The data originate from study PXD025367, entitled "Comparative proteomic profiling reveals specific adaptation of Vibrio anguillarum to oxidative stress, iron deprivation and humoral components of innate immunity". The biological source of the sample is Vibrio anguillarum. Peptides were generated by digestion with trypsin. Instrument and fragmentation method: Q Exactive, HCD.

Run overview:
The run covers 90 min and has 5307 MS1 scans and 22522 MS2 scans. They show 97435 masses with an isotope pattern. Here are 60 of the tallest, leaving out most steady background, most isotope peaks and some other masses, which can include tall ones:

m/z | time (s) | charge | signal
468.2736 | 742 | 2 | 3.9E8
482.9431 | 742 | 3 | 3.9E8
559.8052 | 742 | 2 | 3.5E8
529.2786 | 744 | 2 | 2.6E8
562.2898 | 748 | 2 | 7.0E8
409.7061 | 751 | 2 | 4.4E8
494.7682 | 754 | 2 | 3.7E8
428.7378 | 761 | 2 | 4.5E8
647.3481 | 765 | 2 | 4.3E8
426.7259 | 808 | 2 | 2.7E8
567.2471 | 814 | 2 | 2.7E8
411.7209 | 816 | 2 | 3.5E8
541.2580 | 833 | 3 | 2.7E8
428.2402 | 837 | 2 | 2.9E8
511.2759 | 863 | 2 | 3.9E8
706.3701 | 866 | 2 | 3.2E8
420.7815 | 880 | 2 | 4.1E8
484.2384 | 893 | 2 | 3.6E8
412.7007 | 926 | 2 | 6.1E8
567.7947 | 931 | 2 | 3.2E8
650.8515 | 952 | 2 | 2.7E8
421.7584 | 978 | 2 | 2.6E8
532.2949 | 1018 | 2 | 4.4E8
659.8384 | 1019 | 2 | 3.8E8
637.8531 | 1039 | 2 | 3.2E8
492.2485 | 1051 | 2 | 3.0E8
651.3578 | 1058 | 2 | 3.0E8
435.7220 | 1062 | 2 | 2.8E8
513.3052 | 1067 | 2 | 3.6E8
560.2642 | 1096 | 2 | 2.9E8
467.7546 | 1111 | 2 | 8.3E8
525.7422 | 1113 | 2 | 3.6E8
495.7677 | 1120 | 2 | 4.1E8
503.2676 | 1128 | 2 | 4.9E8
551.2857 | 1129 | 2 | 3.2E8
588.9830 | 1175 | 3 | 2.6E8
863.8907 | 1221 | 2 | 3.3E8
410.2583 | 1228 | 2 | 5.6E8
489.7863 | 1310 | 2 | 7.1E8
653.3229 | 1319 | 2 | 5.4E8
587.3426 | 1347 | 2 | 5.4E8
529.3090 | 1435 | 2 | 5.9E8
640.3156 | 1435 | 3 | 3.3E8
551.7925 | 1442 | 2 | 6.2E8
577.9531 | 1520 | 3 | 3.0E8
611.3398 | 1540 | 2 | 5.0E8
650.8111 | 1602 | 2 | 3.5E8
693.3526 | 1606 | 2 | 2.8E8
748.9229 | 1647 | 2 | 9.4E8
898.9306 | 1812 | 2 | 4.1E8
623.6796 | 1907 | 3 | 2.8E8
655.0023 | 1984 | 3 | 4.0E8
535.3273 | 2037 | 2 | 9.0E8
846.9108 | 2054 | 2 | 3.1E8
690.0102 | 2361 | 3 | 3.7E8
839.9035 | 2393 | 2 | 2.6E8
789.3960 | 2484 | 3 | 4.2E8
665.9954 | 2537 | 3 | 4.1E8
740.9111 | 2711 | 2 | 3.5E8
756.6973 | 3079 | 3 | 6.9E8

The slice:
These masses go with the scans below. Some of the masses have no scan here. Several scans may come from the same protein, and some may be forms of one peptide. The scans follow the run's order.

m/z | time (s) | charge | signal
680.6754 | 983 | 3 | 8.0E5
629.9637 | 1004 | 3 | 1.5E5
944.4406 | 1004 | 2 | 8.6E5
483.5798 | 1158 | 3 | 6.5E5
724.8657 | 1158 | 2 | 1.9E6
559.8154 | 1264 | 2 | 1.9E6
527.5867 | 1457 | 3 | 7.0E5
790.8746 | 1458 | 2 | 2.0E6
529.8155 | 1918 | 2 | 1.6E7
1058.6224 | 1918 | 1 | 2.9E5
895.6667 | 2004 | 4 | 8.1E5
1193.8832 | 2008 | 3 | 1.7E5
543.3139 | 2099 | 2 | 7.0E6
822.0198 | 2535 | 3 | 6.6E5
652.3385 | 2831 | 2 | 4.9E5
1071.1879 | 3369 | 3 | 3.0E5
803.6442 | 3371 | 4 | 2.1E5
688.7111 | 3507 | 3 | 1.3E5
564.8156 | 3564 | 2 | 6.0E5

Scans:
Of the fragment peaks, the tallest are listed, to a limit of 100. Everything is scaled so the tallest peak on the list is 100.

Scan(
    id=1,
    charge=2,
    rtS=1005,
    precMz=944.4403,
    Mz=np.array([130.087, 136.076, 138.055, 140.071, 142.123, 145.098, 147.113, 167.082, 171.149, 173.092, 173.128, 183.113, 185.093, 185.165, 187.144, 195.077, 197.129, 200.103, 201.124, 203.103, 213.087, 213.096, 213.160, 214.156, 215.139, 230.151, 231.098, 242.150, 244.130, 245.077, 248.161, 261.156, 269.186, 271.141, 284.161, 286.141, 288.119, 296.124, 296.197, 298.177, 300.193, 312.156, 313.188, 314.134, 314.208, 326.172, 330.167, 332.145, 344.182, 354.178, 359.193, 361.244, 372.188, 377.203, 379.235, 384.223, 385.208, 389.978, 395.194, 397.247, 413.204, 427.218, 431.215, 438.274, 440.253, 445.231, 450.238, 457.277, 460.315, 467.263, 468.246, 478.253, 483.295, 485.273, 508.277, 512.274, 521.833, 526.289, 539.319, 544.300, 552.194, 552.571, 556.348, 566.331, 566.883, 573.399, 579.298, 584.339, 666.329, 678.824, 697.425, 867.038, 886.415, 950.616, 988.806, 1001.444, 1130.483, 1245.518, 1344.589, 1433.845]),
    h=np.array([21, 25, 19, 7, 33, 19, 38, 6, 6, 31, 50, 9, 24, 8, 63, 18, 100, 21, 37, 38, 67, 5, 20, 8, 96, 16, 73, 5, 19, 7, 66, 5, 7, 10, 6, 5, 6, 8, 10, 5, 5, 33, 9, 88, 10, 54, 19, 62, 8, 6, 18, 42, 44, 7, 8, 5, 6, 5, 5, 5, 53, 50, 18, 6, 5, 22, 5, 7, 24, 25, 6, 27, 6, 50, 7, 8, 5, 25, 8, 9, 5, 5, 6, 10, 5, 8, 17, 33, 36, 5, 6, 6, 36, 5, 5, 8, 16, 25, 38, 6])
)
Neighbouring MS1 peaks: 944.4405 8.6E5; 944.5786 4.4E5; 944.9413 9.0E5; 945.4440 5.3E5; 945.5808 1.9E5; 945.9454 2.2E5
Explained peaks:
147.113	y1
248.161	y2
377.203	y3
478.253	y4
579.298	y5
666.329	y6
886.415	y8
1001.444	y9
1130.483	y10
1245.518	y11
1344.589	y12
215.139	b2
344.182	b3
445.231	b4
544.300	b5
130.087	y1-NH3
230.151	y2-H2O
359.193	y3-H2O
197.129	b2-H2O
326.172	b3-H2O
427.218	b4-H2O
526.289	b5-H2O
187.144	a2
300.193	int(TVV)
312.156	int(ETV-H2O)
314.134	int(TET-H2O)
330.167	int(ETV)
332.145	int(TET)
431.215	int(TETV)
136.076	Imm-Y
Candidate: ITETVVDEDGYSTTETK
Match probability: 99%

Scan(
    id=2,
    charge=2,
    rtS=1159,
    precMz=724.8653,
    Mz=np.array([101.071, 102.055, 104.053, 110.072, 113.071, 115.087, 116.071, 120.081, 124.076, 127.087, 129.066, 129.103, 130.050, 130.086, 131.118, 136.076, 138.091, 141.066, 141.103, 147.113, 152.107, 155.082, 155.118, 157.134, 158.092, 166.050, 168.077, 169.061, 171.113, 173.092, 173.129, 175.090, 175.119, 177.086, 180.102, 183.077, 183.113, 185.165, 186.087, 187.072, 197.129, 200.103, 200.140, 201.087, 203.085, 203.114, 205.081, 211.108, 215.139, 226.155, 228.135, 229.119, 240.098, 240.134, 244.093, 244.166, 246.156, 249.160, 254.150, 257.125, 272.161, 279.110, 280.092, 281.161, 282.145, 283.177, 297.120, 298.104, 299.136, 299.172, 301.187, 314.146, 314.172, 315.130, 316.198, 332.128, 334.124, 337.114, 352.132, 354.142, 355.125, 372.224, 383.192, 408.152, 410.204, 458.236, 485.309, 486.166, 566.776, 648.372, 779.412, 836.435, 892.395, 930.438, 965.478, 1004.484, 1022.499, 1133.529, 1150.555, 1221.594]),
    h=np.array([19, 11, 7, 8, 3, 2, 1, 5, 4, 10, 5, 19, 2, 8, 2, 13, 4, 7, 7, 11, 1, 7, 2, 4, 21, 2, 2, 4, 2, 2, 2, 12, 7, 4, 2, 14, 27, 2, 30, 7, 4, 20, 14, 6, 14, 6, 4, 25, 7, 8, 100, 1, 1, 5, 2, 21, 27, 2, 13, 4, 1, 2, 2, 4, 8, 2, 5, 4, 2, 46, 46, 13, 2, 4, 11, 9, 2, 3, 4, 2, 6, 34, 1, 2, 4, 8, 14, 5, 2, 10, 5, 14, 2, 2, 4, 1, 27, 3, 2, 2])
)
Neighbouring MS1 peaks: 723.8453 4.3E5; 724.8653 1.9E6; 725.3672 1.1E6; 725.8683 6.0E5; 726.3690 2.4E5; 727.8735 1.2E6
Explained peaks:
147.113	y1
244.166	y2
301.187	y3
372.224	y4
485.309	y5
648.372	y6
779.412	y7
836.435	y8
965.478	y9
1022.499	y10
1150.555	y11
1221.594	y12
228.135	b2
299.172	b3
129.103	y1-H2O
130.086	y1-NH3
226.155	y2-H2O
283.177	y3-H2O
1004.484	y10-H2O
1133.529	y11-NH3
566.776	y11-H2O^2+
211.108	b2-NH3
281.161	b3-H2O
282.145	b3-NH3
410.204	b4-NH3
200.140	a2
127.087	int(GP-CO)
129.066	int(AG)
155.082	int(GP)
158.092	int(NA-CO)
169.061	int(GE-H2O)
186.087	int(NA)
187.072	int(GE)
200.103	int(AQ)
244.093	int(GEG)
257.125	int(AQG)
297.120	int(QGE-H2O)
314.146	int(NAQ)
315.130	int(QGE)
352.132	int(GMY)
101.071	Imm-Q
102.055	Imm-E
104.053	Imm-M
136.076	Imm-Y
Candidate: INAQGEGMYLAGPK
Match probability: 99%

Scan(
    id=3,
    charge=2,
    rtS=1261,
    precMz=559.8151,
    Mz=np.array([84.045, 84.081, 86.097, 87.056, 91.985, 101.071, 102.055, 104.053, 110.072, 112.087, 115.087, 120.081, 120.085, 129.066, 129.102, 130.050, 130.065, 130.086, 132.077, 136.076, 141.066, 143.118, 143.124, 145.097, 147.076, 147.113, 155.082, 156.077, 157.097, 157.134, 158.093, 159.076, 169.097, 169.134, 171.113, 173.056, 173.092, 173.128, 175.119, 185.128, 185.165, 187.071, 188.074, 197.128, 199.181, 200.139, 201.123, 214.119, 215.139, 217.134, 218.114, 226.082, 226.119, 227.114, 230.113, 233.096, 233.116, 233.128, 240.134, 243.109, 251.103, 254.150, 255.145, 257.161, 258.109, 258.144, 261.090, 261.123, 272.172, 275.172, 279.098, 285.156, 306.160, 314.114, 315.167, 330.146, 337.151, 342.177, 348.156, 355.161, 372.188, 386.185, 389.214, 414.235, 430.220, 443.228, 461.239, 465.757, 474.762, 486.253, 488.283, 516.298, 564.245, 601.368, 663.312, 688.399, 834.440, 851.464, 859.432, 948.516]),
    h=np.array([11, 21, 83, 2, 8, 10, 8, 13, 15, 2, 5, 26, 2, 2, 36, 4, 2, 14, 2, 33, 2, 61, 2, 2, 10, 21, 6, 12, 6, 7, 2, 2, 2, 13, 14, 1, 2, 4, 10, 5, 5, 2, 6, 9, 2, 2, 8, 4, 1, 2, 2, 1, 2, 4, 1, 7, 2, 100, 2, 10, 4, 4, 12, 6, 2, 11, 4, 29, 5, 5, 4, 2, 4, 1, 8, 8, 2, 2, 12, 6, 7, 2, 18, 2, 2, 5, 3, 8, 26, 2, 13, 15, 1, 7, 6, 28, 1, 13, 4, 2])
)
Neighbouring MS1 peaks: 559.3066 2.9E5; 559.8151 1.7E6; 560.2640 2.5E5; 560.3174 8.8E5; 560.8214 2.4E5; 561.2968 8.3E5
Explained peaks:
147.113	y1
275.172	y2
389.214	y3
488.283	y4
601.368	y5
688.399	y6
851.464	y7
948.516	y8
474.762	y8^2+
171.113	b2
129.102	y1-H2O
130.086	y1-NH3
257.161	y2-H2O
258.144	y2-NH3
372.188	y3-NH3
834.440	y7-NH3
465.757	y8-H2O^2+
143.118	a2
330.146	int(PYS-H2O)
342.177	int(VNQ)
348.156	int(PYS)
414.235	int(SIVN)
461.239	int(LPYS)
84.045	Imm-Q-NH3
84.081	Imm-K-NH3
86.097	Imm-L/I
87.056	Imm-N
101.071	Imm-Q
136.076	Imm-Y
Candidate: GLPYSIVNQK
Match probability: 99%

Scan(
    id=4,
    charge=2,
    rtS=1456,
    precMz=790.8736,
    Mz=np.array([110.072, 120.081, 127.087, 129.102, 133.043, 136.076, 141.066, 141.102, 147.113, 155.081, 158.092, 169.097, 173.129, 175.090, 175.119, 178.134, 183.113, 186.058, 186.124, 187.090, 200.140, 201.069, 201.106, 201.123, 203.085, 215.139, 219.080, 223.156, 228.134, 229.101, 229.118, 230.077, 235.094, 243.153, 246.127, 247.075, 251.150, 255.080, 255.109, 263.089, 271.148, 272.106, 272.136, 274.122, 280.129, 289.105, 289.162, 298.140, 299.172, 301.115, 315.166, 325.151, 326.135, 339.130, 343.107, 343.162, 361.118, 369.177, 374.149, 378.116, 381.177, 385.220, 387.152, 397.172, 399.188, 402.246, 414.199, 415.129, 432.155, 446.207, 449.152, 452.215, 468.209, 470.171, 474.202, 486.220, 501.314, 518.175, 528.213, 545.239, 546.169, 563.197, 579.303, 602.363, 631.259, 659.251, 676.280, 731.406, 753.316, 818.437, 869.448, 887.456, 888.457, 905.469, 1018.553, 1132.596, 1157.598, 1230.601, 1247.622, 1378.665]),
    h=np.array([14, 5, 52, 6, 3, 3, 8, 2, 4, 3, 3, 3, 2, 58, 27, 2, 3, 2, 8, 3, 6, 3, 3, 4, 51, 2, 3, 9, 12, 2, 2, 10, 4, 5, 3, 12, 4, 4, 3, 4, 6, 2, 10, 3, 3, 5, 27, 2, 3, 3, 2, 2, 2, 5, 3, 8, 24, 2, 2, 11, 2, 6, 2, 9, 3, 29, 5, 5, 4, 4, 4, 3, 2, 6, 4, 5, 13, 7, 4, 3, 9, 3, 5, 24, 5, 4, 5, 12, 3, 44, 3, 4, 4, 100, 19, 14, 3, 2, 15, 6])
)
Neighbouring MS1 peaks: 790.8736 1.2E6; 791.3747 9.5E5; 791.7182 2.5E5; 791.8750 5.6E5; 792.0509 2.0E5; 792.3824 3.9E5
Explained peaks:
175.119	y1
289.162	y2
402.246	y3
501.314	y4
602.363	y5
731.406	y6
818.437	y7
905.469	y8
1018.553	y9
1132.596	y10
1247.622	y11
1378.665	y12
203.085	b2
449.152	b4
563.197	b5
676.280	b6
158.092	y1-NH3
272.136	y2-NH3
385.220	y3-NH3
887.456	y8-H2O
1230.601	y11-NH3
546.169	b5-NH3
659.251	b6-NH3
175.090	a2
173.129	int(LS-CO)
183.113	int(LS-H2O)
200.140	int(NL-CO)
201.123	int(LS)
219.080	int(MD-CO)
228.134	int(NL)
230.077	int(DN)
235.094	int(MM-CO)
247.075	int(MD)
263.089	int(MM)
315.166	int(NLS)
343.162	int(DNL)
361.118	int(MDN)
378.116	int(MMD)
474.202	int(MDNL)
Candidate: AMMDNLSSETVINR
Match probability: 99%

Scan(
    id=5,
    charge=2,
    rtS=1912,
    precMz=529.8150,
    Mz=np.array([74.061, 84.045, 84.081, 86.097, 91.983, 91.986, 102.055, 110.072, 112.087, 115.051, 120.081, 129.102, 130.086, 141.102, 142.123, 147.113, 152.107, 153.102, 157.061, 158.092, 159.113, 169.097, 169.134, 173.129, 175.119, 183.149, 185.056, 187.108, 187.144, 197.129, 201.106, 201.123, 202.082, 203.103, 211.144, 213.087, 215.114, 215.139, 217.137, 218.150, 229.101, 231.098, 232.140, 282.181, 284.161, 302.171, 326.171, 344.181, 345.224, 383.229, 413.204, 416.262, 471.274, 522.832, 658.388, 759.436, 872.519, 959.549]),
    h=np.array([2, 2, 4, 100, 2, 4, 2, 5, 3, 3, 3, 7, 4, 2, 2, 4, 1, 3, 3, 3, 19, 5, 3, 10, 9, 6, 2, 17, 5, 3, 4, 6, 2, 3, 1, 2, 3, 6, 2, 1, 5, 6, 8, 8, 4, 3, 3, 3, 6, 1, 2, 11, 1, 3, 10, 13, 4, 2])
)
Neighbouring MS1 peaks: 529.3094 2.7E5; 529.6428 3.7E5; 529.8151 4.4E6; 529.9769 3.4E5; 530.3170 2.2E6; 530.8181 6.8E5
Explained peaks:
175.119	y1
232.140	y2
345.224	y3
416.262	y4
658.388	y6
759.436	y7
872.519	y8
959.549	y9
187.108	b2
158.092	y1-NH3
215.114	y2-NH3
471.274	y9-H2O^2+
169.097	b2-H2O
282.181	b3-H2O
383.229	b4-H2O
159.113	a2
173.129	int(SL-CO)
187.144	int(LT-CO)
197.129	int(LT-H2O)
201.123	int(SL)
203.103	int(TE-CO)
213.087	int(TE-H2O)
215.139	int(LT)
231.098	int(TE)
284.161	int(SLT-H2O)
302.171	int(SLT)
326.171	int(LTE-H2O)
344.181	int(LTE)
74.061	Imm-T
84.045	Imm-E-H2O
86.097	Imm-L/I
102.055	Imm-E
112.087	Imm-R-NH3
Candidate: VSLTELALGR
Match probability: 99%

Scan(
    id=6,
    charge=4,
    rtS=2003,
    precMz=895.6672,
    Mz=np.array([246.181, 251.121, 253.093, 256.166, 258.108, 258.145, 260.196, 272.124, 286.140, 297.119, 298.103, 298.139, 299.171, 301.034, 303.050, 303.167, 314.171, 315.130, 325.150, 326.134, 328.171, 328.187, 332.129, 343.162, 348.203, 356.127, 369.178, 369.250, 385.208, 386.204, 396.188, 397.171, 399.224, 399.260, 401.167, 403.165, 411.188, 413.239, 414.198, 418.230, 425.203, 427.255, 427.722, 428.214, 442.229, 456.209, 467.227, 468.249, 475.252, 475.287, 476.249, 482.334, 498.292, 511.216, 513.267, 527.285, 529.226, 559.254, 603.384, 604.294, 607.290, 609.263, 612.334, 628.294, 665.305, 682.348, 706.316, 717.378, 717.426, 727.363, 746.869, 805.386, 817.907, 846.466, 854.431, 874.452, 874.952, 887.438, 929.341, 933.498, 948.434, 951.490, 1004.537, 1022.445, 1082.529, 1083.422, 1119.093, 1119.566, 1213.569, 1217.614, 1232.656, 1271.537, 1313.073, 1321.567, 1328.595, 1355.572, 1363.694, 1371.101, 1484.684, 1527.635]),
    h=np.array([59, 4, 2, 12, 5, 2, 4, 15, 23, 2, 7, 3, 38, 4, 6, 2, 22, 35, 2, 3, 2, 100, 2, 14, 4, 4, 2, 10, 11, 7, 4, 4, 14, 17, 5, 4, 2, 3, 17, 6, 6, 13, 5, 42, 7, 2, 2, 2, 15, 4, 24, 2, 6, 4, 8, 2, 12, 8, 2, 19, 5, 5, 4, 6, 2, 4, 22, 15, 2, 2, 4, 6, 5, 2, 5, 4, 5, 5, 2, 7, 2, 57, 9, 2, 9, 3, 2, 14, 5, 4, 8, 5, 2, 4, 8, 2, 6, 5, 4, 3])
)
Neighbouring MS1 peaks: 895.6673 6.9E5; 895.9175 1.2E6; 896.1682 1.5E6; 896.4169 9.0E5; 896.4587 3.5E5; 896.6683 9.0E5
Explained peaks:
246.181	y2
418.230	y4
475.252	y5
604.294	y6
717.378	y7
854.431	y8
427.722	y8^2+
951.490	y9
476.249	y9^2+
1082.529	y10
1213.569	y11
607.290	y11^2+
1328.595	y12
1484.684	y14
1271.537	y23^2+
328.187	b3
427.255	b4
498.292	b5
399.260	a4
272.124	int(GVD)
286.140	int(DVA)
299.171	int(VAQ)
314.171	int(VDV)
315.130	int(AQD)
343.162	int(QDV)
348.203	int(PHI)
385.208	int(VDVA)
401.167	int(EGVD)
403.165	int(GVDM)
413.239	int(DVVV)
414.198	int(DVAQ)
442.229	int(QDVV)
467.227	int(VTEH)
Candidate: LVDVAQDVVVTEHDC(cam)GTQEGVDMMPHIEGGDVK
Match probability: 90%

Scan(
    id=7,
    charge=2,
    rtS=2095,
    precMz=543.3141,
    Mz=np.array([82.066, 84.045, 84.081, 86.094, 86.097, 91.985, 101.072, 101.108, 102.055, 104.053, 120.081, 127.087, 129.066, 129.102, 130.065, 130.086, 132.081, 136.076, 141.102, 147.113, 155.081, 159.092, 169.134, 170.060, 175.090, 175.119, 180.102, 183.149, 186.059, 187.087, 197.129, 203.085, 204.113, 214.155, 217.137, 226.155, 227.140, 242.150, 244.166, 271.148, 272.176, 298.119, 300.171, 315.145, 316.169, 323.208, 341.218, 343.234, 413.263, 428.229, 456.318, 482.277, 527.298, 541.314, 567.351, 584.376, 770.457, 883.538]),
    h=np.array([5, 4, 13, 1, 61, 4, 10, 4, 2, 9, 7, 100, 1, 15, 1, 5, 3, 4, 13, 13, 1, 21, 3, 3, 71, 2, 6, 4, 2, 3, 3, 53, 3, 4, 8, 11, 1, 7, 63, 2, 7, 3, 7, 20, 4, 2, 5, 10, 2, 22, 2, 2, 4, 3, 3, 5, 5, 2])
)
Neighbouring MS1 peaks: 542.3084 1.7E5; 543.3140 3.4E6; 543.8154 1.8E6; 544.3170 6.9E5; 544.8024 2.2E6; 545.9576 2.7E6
Explained peaks:
147.113	y1
244.166	y2
343.234	y3
456.318	y4
584.376	y5
770.457	y6
883.538	y7
203.085	b2
316.169	b3
129.102	y1-H2O
130.086	y1-NH3
226.155	y2-H2O
227.140	y2-NH3
567.351	y5-NH3
175.090	a2
169.134	int(VP-CO)
197.129	int(VP)
214.155	int(QI-CO)
242.150	int(QI)
272.176	int(LW-CO)
300.171	int(LW)
315.145	int(WQ)
341.218	int(QIV)
428.229	int(LWQ)
527.298	int(WQIV)
541.314	int(LWQI)
84.045	Imm-Q-NH3
84.081	Imm-K-NH3
86.097	Imm-L/I
101.072	Imm-Q
101.108	Imm-K
104.053	Imm-M
159.092	Imm-W
Candidate: AMLWQIVPK
Match probability: 99%

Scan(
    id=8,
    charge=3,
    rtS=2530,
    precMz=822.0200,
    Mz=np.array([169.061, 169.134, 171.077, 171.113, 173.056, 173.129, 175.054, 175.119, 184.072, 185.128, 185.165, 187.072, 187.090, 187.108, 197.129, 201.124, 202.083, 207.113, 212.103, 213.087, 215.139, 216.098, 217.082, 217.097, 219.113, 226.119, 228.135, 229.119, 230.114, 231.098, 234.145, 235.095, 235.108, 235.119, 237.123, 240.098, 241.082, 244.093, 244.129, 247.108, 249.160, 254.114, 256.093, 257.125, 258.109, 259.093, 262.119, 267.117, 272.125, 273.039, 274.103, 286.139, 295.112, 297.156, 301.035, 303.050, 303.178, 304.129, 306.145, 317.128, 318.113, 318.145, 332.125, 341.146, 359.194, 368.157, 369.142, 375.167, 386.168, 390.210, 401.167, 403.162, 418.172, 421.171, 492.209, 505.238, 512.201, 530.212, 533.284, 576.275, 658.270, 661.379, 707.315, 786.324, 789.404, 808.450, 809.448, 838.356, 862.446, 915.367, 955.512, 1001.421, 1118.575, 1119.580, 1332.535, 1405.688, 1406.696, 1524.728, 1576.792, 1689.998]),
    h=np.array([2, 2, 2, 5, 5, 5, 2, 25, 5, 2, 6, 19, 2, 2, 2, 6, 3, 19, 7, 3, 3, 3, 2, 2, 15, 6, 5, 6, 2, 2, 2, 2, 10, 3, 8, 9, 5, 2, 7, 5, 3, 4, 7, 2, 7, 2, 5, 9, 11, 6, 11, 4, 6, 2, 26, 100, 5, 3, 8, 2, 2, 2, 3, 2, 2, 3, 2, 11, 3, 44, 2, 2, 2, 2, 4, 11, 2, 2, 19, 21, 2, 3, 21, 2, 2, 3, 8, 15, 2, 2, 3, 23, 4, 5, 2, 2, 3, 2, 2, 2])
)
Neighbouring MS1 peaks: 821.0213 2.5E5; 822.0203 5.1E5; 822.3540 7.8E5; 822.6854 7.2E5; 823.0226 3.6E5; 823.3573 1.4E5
Explained peaks:
175.119	y1
303.178	y3
390.210	y4
505.238	y5
576.275	y6
707.315	y7
838.356	y8
1001.421	y9
173.056	b2
272.125	b3
401.167	b4
530.212	b5
658.270	b6
786.324	b7
915.367	b8
492.209	y9-H2O^2+
254.114	b3-H2O
512.201	b5-H2O
1332.535	b12-H2O
244.129	a3
216.098	int(SGA)
256.093	int(ADS-H2O)
274.103	int(ADS)
286.139	int(GVE)
318.113	int(MAD)
368.157	int(EQQ-H2O)
386.168	int(EQQ)
Candidate: DGVEEQQESFNSIYMMADSGAR
Match probability: 99%

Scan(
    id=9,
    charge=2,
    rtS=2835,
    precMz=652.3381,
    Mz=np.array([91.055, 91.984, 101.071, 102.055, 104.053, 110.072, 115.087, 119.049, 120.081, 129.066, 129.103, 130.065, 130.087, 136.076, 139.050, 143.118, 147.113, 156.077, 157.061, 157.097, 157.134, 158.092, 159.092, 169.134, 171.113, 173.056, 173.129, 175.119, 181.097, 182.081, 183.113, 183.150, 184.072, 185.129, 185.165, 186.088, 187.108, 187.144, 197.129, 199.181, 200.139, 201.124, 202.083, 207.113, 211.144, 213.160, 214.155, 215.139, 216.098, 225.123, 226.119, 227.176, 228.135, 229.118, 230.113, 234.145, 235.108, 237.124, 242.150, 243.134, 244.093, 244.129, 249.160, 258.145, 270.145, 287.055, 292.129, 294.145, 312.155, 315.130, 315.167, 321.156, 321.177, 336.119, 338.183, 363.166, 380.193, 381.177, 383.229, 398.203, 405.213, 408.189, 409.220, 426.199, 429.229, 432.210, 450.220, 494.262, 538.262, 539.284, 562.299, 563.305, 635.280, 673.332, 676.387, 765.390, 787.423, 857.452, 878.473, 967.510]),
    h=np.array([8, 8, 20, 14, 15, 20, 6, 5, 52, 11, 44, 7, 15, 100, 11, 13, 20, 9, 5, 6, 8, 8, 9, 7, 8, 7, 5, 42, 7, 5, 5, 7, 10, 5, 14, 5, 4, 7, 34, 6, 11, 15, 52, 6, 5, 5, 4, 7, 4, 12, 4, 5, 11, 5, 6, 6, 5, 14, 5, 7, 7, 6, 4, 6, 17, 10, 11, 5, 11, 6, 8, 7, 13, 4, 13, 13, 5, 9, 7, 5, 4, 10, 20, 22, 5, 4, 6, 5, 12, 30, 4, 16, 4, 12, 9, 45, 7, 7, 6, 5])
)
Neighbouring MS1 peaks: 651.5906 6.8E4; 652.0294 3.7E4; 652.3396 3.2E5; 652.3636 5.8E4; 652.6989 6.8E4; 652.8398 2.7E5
Explained peaks:
175.119	y1
338.183	y2
409.220	y3
538.262	y4
765.390	y6
878.473	y7
225.123	b2
312.155	b3
426.199	b4
539.284	b5
158.092	y1-NH3
321.156	y2-NH3
635.280	y5-NH3
207.113	b2-H2O
294.145	b3-H2O
408.189	b4-H2O
197.129	a2
398.203	a4
315.130	int(NEA)
315.167	int(ISN)
101.071	Imm-Q
102.055	Imm-E
136.076	Imm-Y
Candidate: (pyro)-QISNLLNEAYR
Match probability: 99%

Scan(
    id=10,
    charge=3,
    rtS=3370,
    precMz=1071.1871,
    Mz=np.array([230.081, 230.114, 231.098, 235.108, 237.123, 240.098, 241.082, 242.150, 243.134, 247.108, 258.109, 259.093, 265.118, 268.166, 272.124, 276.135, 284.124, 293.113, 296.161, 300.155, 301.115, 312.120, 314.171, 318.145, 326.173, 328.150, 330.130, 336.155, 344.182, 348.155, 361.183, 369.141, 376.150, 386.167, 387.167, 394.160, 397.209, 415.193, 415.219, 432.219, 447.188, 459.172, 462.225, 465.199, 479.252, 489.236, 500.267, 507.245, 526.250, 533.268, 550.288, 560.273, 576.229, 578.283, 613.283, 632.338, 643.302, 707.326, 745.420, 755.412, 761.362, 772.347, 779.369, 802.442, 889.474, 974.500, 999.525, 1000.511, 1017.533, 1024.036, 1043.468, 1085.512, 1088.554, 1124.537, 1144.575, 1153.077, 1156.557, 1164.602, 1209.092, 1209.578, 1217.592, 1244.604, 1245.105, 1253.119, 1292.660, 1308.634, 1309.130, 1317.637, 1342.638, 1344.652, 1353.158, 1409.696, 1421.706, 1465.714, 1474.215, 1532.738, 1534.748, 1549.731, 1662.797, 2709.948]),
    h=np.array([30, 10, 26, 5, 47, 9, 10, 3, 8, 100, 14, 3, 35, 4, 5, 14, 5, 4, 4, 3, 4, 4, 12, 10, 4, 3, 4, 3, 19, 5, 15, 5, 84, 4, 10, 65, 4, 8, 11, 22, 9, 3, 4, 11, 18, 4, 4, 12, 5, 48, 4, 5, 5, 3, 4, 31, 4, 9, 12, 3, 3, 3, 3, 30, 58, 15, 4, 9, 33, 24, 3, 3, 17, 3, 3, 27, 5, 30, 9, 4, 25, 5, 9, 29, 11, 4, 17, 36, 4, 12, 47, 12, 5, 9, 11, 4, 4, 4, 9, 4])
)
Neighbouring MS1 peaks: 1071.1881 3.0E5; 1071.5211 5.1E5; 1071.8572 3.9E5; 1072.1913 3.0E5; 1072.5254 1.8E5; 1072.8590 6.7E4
Explained peaks:
361.183	y3
432.219	y4
533.268	y5
632.338	y6
745.420	y7
802.442	y8
889.474	y9
1017.533	y10
1164.602	y11
1292.660	y12
1421.706	y13
974.500	y17^2+
1024.036	y18^2+
1088.554	y19^2+
1153.077	y20^2+
1217.592	y21^2+
1253.119	y22^2+
1317.637	y23^2+
1353.158	y24^2+
1409.696	y25^2+
1474.215	y26^2+
265.118	b2
394.160	b3
507.245	b4
578.283	b5
707.326	b6
1662.797	b14
415.193	y4-NH3
999.525	y10-H2O
1000.511	y10-NH3
500.267	y10-H2O^2+
1532.738	y14-NH3
1209.092	y21-NH3^2+
1244.604	y22-NH3^2+
1308.634	y23-H2O^2+
1309.130	y23-NH3^2+
1344.652	y24-NH3^2+
1465.714	y26-NH3^2+
247.108	b2-H2O
376.150	b3-H2O
489.236	b4-H2O
560.273	b5-H2O
237.123	a2
479.252	a4
550.288	a5
230.114	int(TAG)
231.098	int(TE)
240.098	int(QE-H2O)
241.082	int(EE-H2O)
242.150	int(IQ)
243.134	int(EI)
258.109	int(QE)
259.093	int(EE)
272.124	int(AEA)
276.135	int(QF)
296.161	int(EIA-H2O)
312.120	int(EAE-H2O)
314.171	int(EIA)
326.173	int(TEI-H2O)
330.130	int(EAE)
344.182	int(TEI)
386.167	int(QEQ)
415.219	int(TEIA)
459.172	int(EAEE)
1245.105	y22-NH3^2+ 13C
Candidate: YTEIAEAEEEVREIQEQFQSGLVTAGER
Match probability: 99%

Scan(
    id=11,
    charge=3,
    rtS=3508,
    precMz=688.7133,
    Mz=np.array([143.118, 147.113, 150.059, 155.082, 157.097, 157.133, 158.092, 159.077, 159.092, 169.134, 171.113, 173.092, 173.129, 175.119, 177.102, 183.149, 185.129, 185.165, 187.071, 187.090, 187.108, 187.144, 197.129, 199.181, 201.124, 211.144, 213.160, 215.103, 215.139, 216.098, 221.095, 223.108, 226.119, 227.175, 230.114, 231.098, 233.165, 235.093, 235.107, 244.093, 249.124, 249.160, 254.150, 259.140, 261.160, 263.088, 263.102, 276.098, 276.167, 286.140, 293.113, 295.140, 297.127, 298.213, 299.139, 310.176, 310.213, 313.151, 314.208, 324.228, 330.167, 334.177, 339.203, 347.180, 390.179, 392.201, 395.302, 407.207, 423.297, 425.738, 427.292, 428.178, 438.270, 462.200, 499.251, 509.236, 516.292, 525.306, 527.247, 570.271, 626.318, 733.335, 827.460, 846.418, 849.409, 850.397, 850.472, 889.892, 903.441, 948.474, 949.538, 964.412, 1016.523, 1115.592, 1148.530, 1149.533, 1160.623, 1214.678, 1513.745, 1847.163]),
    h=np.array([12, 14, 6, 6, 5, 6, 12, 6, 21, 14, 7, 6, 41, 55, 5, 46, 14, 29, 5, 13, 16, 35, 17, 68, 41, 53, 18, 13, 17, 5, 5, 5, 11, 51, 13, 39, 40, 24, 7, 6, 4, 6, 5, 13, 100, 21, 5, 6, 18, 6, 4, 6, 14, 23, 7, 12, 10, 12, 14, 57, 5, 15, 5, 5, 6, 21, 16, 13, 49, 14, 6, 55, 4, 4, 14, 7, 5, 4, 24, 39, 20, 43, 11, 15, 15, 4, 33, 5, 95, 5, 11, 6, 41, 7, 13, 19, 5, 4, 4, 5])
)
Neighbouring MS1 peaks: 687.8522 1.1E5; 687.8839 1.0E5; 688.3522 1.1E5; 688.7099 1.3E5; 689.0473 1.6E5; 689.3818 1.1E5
Explained peaks:
175.119	y1
276.167	y2
407.207	y3
570.271	y4
733.335	y5
846.418	y6
903.441	y7
1016.523	y8
1115.592	y9
211.144	b2
324.228	b3
423.297	b4
850.472	b8
949.538	b9
158.092	y1-NH3
259.140	y2-NH3
390.179	y3-NH3
183.149	a2
395.302	a4
295.140	int(PSQ-H2O)
310.213	int(IVP)
313.151	int(PSQ)
334.177	int(GLY)
428.178	int(PSQD)
527.247	int(PSQDV)
626.318	int(PSQDVV)
Candidate: PIIVPSQDVVLGLYYMTR
Match probability: 99%

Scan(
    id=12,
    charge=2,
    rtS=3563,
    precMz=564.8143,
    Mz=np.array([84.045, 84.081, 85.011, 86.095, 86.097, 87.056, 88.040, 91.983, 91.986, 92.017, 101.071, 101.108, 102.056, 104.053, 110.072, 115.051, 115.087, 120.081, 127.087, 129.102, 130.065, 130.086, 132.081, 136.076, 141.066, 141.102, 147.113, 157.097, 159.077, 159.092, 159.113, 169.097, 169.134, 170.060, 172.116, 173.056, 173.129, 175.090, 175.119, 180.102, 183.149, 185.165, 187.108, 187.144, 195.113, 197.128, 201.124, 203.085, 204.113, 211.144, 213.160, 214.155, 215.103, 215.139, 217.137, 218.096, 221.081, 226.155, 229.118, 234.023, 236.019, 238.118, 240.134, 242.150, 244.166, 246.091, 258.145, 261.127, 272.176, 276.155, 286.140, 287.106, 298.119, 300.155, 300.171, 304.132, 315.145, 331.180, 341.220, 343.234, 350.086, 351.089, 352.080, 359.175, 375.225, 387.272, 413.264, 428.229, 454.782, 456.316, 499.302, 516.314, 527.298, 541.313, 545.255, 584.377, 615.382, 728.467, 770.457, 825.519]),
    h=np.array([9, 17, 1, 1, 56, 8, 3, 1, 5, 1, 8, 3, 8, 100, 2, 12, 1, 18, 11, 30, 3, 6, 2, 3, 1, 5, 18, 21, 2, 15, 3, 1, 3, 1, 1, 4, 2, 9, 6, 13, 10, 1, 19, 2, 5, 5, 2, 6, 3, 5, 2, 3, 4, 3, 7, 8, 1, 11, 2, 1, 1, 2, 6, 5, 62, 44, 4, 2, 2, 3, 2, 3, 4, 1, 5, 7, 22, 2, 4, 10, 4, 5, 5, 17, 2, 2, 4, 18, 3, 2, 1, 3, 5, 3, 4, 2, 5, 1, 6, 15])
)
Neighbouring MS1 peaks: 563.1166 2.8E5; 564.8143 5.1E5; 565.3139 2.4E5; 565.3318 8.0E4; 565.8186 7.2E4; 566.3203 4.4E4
Relative to scan 7, the neutral mass is about 43.00 Da heavier. Recurring here: that scan's y1, y2, y3, y4, y5 and y6. Moved by the same mass: scan 7's b2 to 246.091, b3 to 359.175.
Explained peaks:
147.113	y1
244.166	y2
343.234	y3
456.316	y4
584.377	y5
770.457	y6
115.051	b1
246.091	b2
359.175	b3
545.255	b4
129.102	y1-H2O
130.086	y1-NH3
226.155	y2-H2O
87.056	a1
218.096	a2
331.180	a3
169.134	int(VP-CO)
185.165	int(IV-CO)
197.128	int(VP)
213.160	int(IV)
214.155	int(QI-CO)
242.150	int(QI)
272.176	int(LW-CO)
300.171	int(LW)
315.145	int(WQ)
341.220	int(QIV)
428.229	int(LWQ)
527.298	int(WQIV)
541.313	int(LWQI)
84.045	Imm-Q-NH3
84.081	Imm-K-NH3
86.097	Imm-L/I
101.071	Imm-Q
101.108	Imm-K
104.053	Imm-M
159.092	Imm-W
Candidate: (carb)-AMLWQIVPK
Match probability: 90%

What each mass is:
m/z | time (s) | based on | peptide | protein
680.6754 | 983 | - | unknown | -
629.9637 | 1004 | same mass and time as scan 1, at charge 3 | ITETVVDEDGYSTTETK | rpoC
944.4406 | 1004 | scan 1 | ITETVVDEDGYSTTETK | rpoC
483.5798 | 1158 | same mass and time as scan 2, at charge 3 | INAQGEGMYLAGPK | rpoC
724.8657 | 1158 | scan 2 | INAQGEGMYLAGPK | rpoC
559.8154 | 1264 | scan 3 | GLPYSIVNQK | rpoC
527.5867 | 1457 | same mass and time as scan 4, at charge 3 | AMMDNLSSETVINR | rpoC
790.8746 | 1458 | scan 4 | AMMDNLSSETVINR | rpoC
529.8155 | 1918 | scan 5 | VSLTELALGR | rpoC
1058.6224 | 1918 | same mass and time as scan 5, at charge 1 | VSLTELALGR | rpoC
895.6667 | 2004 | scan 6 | LVDVAQDVVVTEHDC(cam)GTQEGVDMMPHIEGGDVK | rpoC
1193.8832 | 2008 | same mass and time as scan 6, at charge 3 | LVDVAQDVVVTEHDC(cam)GTQEGVDMMPHIEGGDVK | rpoC
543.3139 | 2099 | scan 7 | AMLWQIVPK | rpoC
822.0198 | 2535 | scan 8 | DGVEEQQESFNSIYMMADSGAR | rpoC
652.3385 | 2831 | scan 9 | (pyro)-QISNLLNEAYR | rpoC
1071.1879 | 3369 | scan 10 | YTEIAEAEEEVREIQEQFQSGLVTAGER | rpoC
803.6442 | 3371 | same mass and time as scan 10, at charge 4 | YTEIAEAEEEVREIQEQFQSGLVTAGER | rpoC
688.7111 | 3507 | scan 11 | PIIVPSQDVVLGLYYMTR | rpoC
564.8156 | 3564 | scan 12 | (carb)-AMLWQIVPK | rpoC

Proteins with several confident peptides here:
- Scans 1, 2, 3, 4, 5, 6, 7, 8, 9, 10, 11 and 12: 11 peptides of DNA-directed RNA polymerase subunit beta' (rpoC, A0A191W0Z3). These scans cover residues 498-515, 518-531, 552-568, 577-595, 600-610, 651-678, 696-731 and 800-842 of its 1400 residues.